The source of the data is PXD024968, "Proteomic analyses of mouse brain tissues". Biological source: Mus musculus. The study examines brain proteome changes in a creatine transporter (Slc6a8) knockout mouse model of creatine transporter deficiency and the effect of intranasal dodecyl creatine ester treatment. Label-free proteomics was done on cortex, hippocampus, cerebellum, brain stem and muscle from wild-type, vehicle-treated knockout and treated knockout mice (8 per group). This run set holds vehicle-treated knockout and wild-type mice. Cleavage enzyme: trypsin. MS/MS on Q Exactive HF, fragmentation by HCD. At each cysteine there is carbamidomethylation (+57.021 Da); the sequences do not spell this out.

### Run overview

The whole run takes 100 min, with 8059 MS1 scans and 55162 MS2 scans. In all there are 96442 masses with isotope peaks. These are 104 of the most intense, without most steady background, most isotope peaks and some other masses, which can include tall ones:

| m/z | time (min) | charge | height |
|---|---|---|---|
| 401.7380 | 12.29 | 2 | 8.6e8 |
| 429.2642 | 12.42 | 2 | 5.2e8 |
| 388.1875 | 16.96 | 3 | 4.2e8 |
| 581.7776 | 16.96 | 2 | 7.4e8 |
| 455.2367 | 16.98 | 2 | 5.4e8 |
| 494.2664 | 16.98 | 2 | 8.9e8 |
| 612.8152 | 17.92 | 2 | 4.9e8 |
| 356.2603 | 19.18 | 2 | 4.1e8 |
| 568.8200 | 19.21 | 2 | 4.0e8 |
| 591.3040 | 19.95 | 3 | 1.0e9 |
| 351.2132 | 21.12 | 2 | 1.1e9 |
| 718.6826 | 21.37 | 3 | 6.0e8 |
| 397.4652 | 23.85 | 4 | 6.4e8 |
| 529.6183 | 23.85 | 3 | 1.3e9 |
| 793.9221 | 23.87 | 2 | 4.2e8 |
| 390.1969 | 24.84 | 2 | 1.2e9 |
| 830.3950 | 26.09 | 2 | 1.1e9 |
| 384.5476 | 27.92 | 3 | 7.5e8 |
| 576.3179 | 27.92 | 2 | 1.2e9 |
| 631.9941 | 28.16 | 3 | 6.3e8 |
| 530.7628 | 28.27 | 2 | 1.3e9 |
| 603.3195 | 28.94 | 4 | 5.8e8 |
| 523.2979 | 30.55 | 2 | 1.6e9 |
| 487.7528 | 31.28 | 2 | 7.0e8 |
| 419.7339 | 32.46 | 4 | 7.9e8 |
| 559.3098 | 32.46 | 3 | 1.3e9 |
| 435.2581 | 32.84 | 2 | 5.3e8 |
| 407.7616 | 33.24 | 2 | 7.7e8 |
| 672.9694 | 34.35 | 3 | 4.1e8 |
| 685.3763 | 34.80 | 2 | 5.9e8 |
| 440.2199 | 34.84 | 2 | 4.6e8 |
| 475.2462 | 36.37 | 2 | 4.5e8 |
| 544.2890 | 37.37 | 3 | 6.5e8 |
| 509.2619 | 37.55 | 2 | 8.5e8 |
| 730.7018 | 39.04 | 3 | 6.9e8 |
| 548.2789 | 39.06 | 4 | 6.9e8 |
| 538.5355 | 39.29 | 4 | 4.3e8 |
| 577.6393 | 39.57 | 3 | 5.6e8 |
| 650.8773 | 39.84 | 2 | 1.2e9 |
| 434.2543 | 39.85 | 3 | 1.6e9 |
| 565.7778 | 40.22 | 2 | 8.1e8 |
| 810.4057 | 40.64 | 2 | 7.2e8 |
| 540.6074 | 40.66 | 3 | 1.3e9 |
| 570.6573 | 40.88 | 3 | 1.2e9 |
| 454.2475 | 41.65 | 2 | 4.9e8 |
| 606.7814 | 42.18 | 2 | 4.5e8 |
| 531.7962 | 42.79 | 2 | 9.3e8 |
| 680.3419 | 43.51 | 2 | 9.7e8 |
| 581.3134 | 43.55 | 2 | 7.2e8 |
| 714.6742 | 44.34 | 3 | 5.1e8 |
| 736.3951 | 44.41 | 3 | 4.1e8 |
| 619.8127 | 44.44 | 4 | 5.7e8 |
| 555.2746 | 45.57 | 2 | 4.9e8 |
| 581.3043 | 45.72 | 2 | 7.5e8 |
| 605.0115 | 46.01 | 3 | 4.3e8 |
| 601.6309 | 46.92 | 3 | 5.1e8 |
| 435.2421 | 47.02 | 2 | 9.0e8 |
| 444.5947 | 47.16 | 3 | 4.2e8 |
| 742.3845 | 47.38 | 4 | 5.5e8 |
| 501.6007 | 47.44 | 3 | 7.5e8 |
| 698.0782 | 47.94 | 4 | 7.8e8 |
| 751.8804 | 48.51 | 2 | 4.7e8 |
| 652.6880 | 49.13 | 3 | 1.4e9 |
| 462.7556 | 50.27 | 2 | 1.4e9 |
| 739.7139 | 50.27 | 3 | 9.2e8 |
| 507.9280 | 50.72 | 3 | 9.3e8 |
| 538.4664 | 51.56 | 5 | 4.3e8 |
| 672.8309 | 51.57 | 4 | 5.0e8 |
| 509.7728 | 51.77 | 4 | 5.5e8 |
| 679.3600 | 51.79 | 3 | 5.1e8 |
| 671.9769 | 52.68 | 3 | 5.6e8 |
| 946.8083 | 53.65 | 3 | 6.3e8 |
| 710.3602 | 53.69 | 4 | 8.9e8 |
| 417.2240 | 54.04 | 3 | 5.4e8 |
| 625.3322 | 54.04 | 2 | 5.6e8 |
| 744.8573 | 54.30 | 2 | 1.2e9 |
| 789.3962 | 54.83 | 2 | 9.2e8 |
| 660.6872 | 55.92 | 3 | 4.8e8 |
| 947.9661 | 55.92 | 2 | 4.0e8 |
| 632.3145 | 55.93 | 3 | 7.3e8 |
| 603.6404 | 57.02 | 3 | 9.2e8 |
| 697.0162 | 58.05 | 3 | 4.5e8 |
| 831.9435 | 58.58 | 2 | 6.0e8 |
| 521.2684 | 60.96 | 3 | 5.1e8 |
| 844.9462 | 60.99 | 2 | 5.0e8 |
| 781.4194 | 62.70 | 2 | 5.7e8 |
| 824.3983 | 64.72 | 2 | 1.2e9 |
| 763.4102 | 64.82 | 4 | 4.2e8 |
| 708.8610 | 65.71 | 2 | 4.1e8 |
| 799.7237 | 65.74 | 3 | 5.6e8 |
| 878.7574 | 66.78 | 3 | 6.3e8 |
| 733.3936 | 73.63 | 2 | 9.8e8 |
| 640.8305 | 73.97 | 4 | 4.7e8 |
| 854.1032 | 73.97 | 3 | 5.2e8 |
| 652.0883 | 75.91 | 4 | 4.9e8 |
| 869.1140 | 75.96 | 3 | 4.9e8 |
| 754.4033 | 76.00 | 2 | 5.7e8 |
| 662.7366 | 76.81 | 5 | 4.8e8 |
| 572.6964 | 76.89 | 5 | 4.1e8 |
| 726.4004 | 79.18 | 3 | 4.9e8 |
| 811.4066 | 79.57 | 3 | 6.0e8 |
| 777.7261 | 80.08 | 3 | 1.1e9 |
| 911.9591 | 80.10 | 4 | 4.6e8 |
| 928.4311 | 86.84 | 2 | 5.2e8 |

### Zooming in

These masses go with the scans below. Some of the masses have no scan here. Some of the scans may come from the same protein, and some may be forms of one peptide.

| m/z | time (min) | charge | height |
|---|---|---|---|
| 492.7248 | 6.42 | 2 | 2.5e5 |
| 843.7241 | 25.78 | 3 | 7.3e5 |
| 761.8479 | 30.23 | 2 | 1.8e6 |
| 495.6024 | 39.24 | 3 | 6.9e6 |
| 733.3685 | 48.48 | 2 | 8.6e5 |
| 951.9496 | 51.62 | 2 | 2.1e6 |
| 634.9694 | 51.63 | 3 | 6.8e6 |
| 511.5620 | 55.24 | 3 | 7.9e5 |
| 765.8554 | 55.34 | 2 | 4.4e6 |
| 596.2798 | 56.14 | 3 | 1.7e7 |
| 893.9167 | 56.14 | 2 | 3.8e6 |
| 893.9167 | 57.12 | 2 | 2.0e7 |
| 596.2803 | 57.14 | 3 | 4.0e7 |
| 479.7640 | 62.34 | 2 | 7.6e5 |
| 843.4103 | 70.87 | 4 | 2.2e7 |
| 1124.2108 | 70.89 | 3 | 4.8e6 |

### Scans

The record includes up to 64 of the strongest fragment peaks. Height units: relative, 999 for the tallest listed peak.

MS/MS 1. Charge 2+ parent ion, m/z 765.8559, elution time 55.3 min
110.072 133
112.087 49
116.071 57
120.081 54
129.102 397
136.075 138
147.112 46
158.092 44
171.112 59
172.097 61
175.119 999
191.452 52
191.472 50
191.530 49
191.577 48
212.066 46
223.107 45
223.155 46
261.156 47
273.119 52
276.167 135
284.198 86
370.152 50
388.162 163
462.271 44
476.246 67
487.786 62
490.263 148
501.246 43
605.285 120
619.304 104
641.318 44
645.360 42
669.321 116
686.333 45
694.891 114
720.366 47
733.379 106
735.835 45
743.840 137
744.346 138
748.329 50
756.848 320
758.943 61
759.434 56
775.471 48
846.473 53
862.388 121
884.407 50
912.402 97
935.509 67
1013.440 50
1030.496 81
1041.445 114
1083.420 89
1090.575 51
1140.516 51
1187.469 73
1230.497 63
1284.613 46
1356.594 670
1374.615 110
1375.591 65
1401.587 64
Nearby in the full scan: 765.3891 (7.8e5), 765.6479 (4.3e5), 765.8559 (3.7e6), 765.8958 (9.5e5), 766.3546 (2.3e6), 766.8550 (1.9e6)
Peak identities: y1+ = 175.119; y4+ = 490.263; y5+ = 619.304; y7+ = 862.388; b2+ = 171.112; b3+ = 284.198; b6+ = 669.321; b8+ = 912.402; b9+ = 1041.445; b10+ = 1140.516; b12+ = 1356.594; y1-NH3+ = 158.092; y2-NH3+ = 273.119; y9-NH3+ = 1083.420; y10-NH3+ = 1230.497; a8+ = 884.407; parent-H2O++ = 756.848; imm R-NH3 = 112.087; imm F = 120.081
Possible peptides:
* IGIFSENEEVTDR + a sodium ion in place of a proton (+21.982 Da) (site open) - very likely, 90%
Protein: Sarcoplasmic/endoplasmic reticulum calcium ATPase 1 (Atp2a1, Q8R429)

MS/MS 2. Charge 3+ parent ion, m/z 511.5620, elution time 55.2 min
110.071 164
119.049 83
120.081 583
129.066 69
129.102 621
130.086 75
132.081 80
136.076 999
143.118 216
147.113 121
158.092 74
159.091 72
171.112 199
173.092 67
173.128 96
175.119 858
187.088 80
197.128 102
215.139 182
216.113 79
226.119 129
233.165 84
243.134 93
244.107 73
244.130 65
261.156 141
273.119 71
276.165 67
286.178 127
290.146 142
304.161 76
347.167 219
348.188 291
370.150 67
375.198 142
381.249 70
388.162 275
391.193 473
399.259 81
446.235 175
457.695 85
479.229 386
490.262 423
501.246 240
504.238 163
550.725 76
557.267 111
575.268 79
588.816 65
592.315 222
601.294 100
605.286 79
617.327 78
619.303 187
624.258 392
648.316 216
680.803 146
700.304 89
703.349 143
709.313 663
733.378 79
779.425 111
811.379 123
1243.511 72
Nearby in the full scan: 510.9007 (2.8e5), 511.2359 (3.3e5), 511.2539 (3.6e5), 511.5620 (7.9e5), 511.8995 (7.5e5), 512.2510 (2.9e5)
Relative to scan 1, the neutral mass is about 1.97 Da heavier. Shared peaks include that scan's b2+, y1+, y4+ and y5+.
Peak identities: y1+ = 175.119; y2+ = 290.146; y3+ = 391.193; y4+ = 490.262; y5+ = 619.303; b2+ = 171.112; y1-NH3+ = 158.092; y2-NH3+ = 273.119; y5-H2O+ = 601.294; a2+ = 143.118; imm F = 120.081
Possible peptides:
* IGIFSENEEVTDR with an aluminium ion in place of three protons (+23.958 Da); the site is not settled - very likely, 90%
Protein: Sarcoplasmic/endoplasmic reticulum calcium ATPase 1 (Atp2a1, Q8R429)

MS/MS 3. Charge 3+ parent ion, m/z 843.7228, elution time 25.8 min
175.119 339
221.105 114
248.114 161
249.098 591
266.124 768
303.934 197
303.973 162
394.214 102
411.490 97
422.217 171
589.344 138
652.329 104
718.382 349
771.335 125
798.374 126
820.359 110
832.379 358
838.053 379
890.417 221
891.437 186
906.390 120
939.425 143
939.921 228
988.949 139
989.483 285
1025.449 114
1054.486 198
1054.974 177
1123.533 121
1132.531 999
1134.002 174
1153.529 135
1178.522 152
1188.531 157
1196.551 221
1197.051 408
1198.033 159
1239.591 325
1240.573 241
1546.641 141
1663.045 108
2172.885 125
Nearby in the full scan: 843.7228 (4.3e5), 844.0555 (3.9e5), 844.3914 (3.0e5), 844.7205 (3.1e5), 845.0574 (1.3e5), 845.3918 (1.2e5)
Peak identities: y1+ = 175.119; y5+ = 589.344; y6+ = 718.382; y8+ = 890.417; y9+ = 989.483; y11+ = 1239.591; y17++ = 939.425; y18++ = 988.949; y19++ = 1054.486; y21++ = 1132.531; y22++ = 1196.551; b2+ = 266.124; b4+ = 422.217; b6+ = 652.329; b10+ = 1025.449; b15++ = 820.359; b17++ = 906.390; y21-H2O++ = 1123.533; b2-H2O+ = 248.114; b2-NH3+ = 249.098; parent-NH3+++ = 838.053; y17++ isotope = 939.921; y22++ isotope = 1197.051
Possible peptides:
* HQGVMVGMGQKDSYVGDEAQSKR with a sodium ion in place of a proton (+21.982 Da); the site is not settled - very likely, 90%
Protein: Actin, alpha skeletal muscle (Acta1, P68134) (or a close relative)

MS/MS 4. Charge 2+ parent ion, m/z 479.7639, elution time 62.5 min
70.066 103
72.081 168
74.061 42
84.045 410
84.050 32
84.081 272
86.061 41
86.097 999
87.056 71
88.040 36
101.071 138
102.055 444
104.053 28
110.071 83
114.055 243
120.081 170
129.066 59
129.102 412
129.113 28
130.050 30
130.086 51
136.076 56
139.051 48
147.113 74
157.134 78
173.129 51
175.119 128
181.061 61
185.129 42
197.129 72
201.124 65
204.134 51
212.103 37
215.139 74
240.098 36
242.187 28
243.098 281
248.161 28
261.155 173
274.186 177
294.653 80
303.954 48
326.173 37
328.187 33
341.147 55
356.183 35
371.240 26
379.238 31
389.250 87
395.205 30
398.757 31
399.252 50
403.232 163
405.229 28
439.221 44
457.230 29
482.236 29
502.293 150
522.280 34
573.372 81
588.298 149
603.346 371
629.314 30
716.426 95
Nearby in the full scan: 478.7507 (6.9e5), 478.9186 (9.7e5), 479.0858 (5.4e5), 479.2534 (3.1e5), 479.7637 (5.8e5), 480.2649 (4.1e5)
Peak identities: y1+ = 175.119; y2+ = 274.186; y3+ = 403.232; y4+ = 502.293; y5+ = 603.346; y6+ = 716.426; b1+ = 114.055; b2+ = 243.098; b3+ = 356.183; b4+ = 457.230; b4-H2O+ = 439.221; a1+ = 86.061; a3+ = 328.187; int. TV-CO = 173.129; int. LT-H2O = 197.129; int. TV = 201.124; int. LT = 215.139; imm V = 72.081; imm T = 74.061; imm E-H2O = 84.045; imm L/I = 86.097; imm E = 102.055; imm R = 129.113
Possible peptides:
* [Acetyl]-AELTVEVR - near certain, 99%
Protein: RNA-binding protein FXR1 (Fxr1, Q61584)

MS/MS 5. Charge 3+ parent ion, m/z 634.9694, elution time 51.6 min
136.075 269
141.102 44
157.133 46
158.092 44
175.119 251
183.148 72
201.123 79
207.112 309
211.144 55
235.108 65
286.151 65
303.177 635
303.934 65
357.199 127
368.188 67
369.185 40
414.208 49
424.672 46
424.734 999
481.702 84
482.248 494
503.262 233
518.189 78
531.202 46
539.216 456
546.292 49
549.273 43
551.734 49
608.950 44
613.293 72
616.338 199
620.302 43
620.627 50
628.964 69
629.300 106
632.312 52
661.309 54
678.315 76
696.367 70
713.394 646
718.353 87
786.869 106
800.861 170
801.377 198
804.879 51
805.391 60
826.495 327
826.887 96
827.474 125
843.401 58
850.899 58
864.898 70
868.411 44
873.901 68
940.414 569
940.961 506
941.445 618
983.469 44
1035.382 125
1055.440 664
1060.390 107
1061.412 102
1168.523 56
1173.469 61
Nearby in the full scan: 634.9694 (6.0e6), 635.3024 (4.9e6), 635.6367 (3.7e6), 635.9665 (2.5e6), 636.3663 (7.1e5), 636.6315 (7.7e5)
Peak identities: y1+ = 175.119; y2+ = 303.177; y4+ = 503.262; y5+ = 616.338; y6+ = 713.394; y6++ = 357.199; y8++ = 482.248; y10++ = 613.293; b2+ = 235.108; b5+ = 549.273; b6+ = 678.315; b8+ = 940.414; b9++ = 539.216; b14++ = 800.861; b15++ = 864.898; y1-NH3+ = 158.092; y2-NH3+ = 286.151; y3-H2O+ = 414.208; y6-NH3+ = 696.367; b9-NH3+ = 1060.390; b10-NH3+ = 1173.469; a2+ = 207.112; parent-H2O+++ = 628.964; parent-NH3+++ = 629.300; int. LP-CO = 183.148; int. LP = 211.144; imm Y = 136.075
Possible peptides:
* AYTGREFDDLPLAEQR, carrying a sodium ion in place of a proton (+21.982 Da) at an undetermined site - very likely, 90%
Protein: Sarcoplasmic/endoplasmic reticulum calcium ATPase 1 (Atp2a1, Q8R429)

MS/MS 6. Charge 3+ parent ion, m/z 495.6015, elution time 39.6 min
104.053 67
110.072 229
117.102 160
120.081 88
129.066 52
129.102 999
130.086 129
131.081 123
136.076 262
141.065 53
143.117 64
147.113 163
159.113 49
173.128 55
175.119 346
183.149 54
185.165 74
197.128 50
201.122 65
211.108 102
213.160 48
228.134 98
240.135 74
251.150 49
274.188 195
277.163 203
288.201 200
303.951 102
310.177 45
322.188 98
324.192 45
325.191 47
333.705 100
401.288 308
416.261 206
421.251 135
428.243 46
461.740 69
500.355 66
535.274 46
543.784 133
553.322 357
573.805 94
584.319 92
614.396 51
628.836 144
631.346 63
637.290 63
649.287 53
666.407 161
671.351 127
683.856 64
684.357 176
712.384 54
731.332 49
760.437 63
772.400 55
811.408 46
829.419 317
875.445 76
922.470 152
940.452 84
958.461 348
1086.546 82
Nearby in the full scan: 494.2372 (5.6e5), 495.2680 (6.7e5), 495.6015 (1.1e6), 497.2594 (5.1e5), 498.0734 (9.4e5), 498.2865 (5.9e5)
Peak identities: no assignments
Possible peptides: not identified
Several fragments fit a peptide of similar m/z: VQGLKEGTSYVFR/3 at m/z 495.27, with y1+ = 175.119; b2+ = 228.134; y2+ = 322.188; y4+ = 584.319; y5+ = 671.351; y6+ = 772.400; y7+ = 829.419; y8+ = 958.461

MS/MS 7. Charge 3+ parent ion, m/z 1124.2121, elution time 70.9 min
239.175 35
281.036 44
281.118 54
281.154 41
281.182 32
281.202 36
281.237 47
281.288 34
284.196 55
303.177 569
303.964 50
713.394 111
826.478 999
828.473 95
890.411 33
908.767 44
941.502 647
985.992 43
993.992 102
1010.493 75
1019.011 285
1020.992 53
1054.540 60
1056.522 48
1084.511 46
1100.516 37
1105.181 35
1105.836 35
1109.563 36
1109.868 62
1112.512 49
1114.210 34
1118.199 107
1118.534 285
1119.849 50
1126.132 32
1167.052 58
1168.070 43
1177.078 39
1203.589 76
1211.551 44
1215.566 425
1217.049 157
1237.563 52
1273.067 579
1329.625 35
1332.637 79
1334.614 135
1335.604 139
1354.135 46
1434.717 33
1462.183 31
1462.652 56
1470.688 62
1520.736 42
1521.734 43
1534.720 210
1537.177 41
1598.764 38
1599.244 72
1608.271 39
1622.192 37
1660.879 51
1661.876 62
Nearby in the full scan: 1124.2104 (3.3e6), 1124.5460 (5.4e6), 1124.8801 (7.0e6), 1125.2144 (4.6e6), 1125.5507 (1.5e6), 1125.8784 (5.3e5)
Relative to scan 5, this peptide measures about 1467.73 Da heavier. Shared peaks include that scan's y2+ and y6+. Moved by the same mass, divided by the ion's charge: scan 5's b9++ to 1273.067 (b22++ here), b14++ to 1534.720 (b27++ here), b15++ to 1598.764 (b28++ here).
Peak identities: y2+ = 303.177; y6+ = 713.394; y7+ = 826.478; y8+ = 941.502; y9+ = 1056.522; y10+ = 1203.589; y11+ = 1332.637; y17++ = 1019.011; y25++ = 1470.688; b3+ = 284.196; b8+ = 890.411; b10+ = 1118.534; b12+ = 1334.614; b19++ = 1084.511; b21++ = 1215.566; b22++ = 1273.067; b23++ = 1329.625; b27++ = 1534.720; b28++ = 1598.764; y17-NH3++ = 1010.493; y20-NH3++ = 1168.070; y23-NH3++ = 1354.135; y25-NH3++ = 1462.183; b10-H2O+ = 1100.516; parent-H2O+++ = 1118.199
Possible peptides:
* IGIFSENEEVTDRAYTGREFDDLPLAEQR - very likely, 90%
Protein: Sarcoplasmic/endoplasmic reticulum calcium ATPase 1 (Atp2a1, Q8R429)

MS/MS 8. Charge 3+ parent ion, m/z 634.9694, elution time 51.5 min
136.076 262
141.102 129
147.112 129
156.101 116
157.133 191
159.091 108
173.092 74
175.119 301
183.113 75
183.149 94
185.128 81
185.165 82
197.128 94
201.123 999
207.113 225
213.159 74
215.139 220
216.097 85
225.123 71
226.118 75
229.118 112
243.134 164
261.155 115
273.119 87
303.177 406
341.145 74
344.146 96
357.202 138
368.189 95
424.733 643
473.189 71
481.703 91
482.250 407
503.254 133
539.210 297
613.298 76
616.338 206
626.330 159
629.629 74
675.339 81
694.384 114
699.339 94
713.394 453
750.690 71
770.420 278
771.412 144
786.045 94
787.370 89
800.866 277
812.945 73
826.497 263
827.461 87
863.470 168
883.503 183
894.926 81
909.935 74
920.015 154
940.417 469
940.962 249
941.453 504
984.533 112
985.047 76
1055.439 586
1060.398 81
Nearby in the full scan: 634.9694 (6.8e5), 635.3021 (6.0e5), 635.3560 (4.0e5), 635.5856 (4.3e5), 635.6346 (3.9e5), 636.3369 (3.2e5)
The same precursor as scan 5 and at about the same time. The peaks in common include scan 5's y1+, y2+, y4+, y5+, y6+, y6++, y8++ and y10++.
Peak identities: y1+ = 175.119; y2+ = 303.177; y4+ = 503.254; y5+ = 616.338; y6+ = 713.394; y6++ = 357.202; y8++ = 482.250; y10++ = 613.298; b8+ = 940.417; b9++ = 539.210; b14++ = 800.866; b9-NH3+ = 1060.398; a2+ = 207.113; imm Y = 136.076
Possible peptides:
* AYTGREFDDLPLAEQR and a sodium ion in place of a proton (+21.982 Da), position not fixed by the fragments - very likely, 90%
Protein: Sarcoplasmic/endoplasmic reticulum calcium ATPase 1 (Atp2a1, Q8R429)

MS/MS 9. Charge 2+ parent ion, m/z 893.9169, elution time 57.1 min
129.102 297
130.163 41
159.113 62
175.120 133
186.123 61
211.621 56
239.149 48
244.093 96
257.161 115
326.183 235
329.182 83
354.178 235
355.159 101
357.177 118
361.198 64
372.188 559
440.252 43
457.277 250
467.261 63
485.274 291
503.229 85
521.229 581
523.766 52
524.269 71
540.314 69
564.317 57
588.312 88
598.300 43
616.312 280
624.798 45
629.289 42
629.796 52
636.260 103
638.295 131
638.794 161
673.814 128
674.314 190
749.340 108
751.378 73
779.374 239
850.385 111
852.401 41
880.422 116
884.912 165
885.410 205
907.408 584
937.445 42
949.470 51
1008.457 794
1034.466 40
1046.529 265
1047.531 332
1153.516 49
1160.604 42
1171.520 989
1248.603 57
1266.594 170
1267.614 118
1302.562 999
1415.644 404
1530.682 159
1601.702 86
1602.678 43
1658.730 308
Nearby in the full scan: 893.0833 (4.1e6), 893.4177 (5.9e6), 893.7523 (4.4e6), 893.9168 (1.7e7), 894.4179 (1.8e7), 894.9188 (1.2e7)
Peak identities: y1+ = 175.120; y2+ = 361.198; y3+ = 521.229; y4+ = 636.260; y5+ = 749.340; y6+ = 850.385; y7+ = 907.408; y8+ = 1008.457; y9+ = 1171.520; y10+ = 1302.562; y11+ = 1415.644; y12+ = 1530.682; y13+ = 1601.702; y14+ = 1658.730; b2+ = 186.123; b3+ = 257.161; b4+ = 372.188; b5+ = 485.274; b6+ = 616.312; b7+ = 779.374; b8+ = 880.422; b9+ = 937.445; b12+ = 1266.594; y9-H2O+ = 1153.516; b3-H2O+ = 239.149; b4-H2O+ = 354.178; b4-NH3+ = 355.159; b5-H2O+ = 467.261; b6-H2O+ = 598.300; b12-H2O+ = 1248.603; b12-H2O++ = 624.798; a5+ = 457.277; a7+ = 751.378; parent-H2O++ = 884.912; parent-NH3++ = 885.410; int. GAD = 244.093; int. GADI = 357.177
Possible peptides:
* KGADIMYTGTLDCWR - near certain, 99%
Protein: ADP/ATP translocase 1 (Slc25a4, P48962)

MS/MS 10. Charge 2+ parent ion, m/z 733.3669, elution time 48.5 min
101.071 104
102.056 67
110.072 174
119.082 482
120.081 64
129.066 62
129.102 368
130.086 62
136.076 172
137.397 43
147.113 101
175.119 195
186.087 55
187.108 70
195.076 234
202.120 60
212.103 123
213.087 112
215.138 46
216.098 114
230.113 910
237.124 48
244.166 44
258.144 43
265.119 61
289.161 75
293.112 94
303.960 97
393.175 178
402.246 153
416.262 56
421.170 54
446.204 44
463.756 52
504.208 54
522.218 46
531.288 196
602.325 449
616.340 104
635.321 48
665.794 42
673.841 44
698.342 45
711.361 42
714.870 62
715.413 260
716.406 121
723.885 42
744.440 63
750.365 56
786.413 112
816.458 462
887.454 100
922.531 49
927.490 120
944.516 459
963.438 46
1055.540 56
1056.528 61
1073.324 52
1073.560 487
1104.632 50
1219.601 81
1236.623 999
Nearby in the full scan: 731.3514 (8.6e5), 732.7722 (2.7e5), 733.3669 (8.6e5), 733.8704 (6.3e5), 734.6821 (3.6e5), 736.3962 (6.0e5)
Peak identities: y1+ = 175.119; y2+ = 289.161; y3+ = 402.246; y4+ = 531.288; y5+ = 602.325; y6+ = 715.413; y7+ = 816.458; y8+ = 944.516; y9+ = 1073.560; y10+ = 1236.623; b2+ = 230.113; b3+ = 393.175; b4+ = 522.218; y8-NH3+ = 927.490; y8-H2O++ = 463.756; y9-H2O+ = 1055.540; y9-NH3+ = 1056.528; y10-NH3+ = 1219.601; y11-H2O++ = 673.841; b2-H2O+ = 212.103; b2-NH3+ = 213.087; b4-H2O+ = 504.208; a2+ = 202.120; int. TL = 215.138; int. YE-CO = 265.119; int. YE = 293.112; int. QYE = 421.170; imm Q = 101.071; imm E = 102.056; imm Y = 136.076
Possible peptides:
* TQYEQTLAELNR - near certain, 99%
Protein: Protein kinase C and casein kinase II substrate protein 3 (Pacsin3, Q99JB8)

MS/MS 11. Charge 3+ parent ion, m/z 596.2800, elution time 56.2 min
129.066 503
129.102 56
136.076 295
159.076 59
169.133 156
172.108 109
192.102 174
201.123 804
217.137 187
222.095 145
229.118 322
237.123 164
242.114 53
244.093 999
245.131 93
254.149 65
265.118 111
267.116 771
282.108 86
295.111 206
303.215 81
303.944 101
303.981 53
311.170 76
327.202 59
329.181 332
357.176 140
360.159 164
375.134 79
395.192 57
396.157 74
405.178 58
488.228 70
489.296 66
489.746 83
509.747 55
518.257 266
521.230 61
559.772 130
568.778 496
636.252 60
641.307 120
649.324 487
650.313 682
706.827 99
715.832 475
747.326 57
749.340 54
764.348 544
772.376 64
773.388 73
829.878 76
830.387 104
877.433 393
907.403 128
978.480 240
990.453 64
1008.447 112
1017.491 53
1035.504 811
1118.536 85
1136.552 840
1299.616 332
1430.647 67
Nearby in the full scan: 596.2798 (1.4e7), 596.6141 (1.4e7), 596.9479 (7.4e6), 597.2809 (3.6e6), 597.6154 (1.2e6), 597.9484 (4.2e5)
Peak identities: y2+ = 303.215; y3+ = 489.296; y4+ = 649.324; y5+ = 764.348; y6+ = 877.433; y7+ = 978.480; y7++ = 489.746; y8+ = 1035.504; y8++ = 518.257; y9+ = 1136.552; y9++ = 568.778; y10+ = 1299.616; y10++ = 650.313; y11+ = 1430.647; y11++ = 715.832; y12++ = 772.376; y13++ = 829.878; b2+ = 129.066; b3+ = 244.093; b4+ = 357.176; y1-H2O+ = 129.102; y5-NH3+ = 747.326; y8-H2O+ = 1017.491; y8-NH3++ = 509.747; y9-H2O+ = 1118.536; y9-H2O++ = 559.772; y10-H2O++ = 641.307; y11-H2O++ = 706.827; a4+ = 329.181; int. TG = 159.076; int. DI-CO = 201.123; int. IM-CO = 217.137; int. DI = 229.118; int. YT-CO = 237.123; int. IM = 245.131; int. YT = 265.118; int. MY-CO = 267.116; int. MY = 295.111; int. DIM = 360.159; int. MYT = 396.157; imm Y = 136.076; y13++ isotope = 830.387
Possible peptides:
* GADIMYTGTLDCWRK - near certain, 99%
Protein: ADP/ATP translocase 1 (Slc25a4, P48962)

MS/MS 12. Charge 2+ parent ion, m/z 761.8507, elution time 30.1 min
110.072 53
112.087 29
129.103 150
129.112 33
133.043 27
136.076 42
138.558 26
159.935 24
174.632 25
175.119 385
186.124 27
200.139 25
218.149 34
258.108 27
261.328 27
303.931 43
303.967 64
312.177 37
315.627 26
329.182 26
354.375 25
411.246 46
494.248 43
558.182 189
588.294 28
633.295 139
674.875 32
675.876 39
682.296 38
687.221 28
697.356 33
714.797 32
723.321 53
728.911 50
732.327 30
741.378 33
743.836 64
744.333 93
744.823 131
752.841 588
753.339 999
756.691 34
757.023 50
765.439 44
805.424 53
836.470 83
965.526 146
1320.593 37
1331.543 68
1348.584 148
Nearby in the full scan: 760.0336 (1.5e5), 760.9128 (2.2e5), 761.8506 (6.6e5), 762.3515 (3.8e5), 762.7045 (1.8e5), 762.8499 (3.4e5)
Peak identities: y1+ = 175.119; y2+ = 312.177; y3+ = 411.246; y7+ = 765.439; y8+ = 836.470; y9+ = 965.526; y11++ = 633.295; b2+ = 258.108; b4+ = 558.182; b5+ = 687.221; b12+ = 1348.584; b12-NH3+ = 1331.543; parent-H2O++ = 752.841; parent-NH3++ = 753.339; imm H = 110.072; imm R-NH3 = 112.087; imm R = 129.112; imm Y = 136.076
Possible peptides:
* QEYDEAGPSIVHR with a sodium ion in place of a proton (+21.982 Da) (unlocalised) - very likely, 90%
Protein: Actin, alpha skeletal muscle (Acta1, P68134) (or a close relative)

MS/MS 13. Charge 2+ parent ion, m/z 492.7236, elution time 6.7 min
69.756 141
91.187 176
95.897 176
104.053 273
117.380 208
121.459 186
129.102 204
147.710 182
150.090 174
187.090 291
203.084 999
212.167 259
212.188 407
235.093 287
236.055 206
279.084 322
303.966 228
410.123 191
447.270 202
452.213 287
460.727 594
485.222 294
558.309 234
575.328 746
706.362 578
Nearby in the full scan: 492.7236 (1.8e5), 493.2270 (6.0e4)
Peak identities: y4+ = 447.270; y5+ = 575.328; y6+ = 706.362; b2+ = 279.084; b3+ = 410.123; y1-H2O+ = 129.102; y5-NH3+ = 558.309; parent-CH4SO++ = 460.727; imm M = 104.053
Possible peptides:
* M[Oxidation]MMQSGRK - toss-up, 55%
* MM[Oxidation]MQSGRK - long shot, 30%
Protein: ADP/ATP translocase 1 (Slc25a4, P48962) (or a close relative)

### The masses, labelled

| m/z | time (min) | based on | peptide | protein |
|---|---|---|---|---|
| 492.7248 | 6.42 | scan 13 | M[Oxidation]MMQSGRK (site uncertain) | Slc25a4 (or a close relative) |
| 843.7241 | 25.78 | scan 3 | HQGVMVGMGQKDSYVGDEAQSKR plus a sodium ion in place of a proton (+21.982 Da), site not determined | Acta1 (or a close relative) |
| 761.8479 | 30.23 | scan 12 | QEYDEAGPSIVHR plus a sodium ion in place of a proton (+21.982 Da), site not determined | Acta1 (or a close relative) |
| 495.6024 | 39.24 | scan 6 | unlabelled | - |
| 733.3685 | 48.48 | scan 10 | TQYEQTLAELNR | Pacsin3 |
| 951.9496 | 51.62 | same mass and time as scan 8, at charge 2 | AYTGREFDDLPLAEQR and a sodium ion in place of a proton (+21.982 Da), position not fixed by the fragments | Atp2a1 |
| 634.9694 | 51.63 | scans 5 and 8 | AYTGREFDDLPLAEQR with a sodium ion in place of a proton (+21.982 Da); the site is not settled | Atp2a1 |
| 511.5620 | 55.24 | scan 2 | IGIFSENEEVTDR plus an aluminium ion in place of three protons (+23.958 Da), site not determined | Atp2a1 |
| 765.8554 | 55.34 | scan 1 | IGIFSENEEVTDR, carrying a sodium ion in place of a proton (+21.982 Da) at an undetermined site | Atp2a1 |
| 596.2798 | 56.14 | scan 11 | GADIMYTGTLDCWRK | Slc25a4 |
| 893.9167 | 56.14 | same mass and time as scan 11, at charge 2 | GADIMYTGTLDCWRK | Slc25a4 |
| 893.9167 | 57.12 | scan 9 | KGADIMYTGTLDCWR | Slc25a4 |
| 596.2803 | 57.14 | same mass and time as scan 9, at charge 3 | KGADIMYTGTLDCWR | Slc25a4 |
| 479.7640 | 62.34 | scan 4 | [Acetyl]-AELTVEVR | Fxr1 |
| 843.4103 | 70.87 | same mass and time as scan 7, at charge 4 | IGIFSENEEVTDRAYTGREFDDLPLAEQR | Atp2a1 |
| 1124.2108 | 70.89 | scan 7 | IGIFSENEEVTDRAYTGREFDDLPLAEQR | Atp2a1 |

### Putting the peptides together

- Scans 1, 2, 5, 7 and 8: 3 peptides of Sarcoplasmic/endoplasmic reticulum calcium ATPase 1 (Atp2a1, Q8R429). These scans cover residues 639-667 of its 994 residues.
- Scans 3 and 12: 2 peptides of Actin, alpha skeletal muscle (Acta1, P68134). These scans cover residues 42-64 and 362-374 of its 377 residues. Each could also come from a close relative.
- Scans 9, 11 and 13: 3 peptides of ADP/ATP translocase 1 (Slc25a4, P48962). These scans cover residues 238-260 of its 298 residues. 1 of the peptides could also come from a close relative.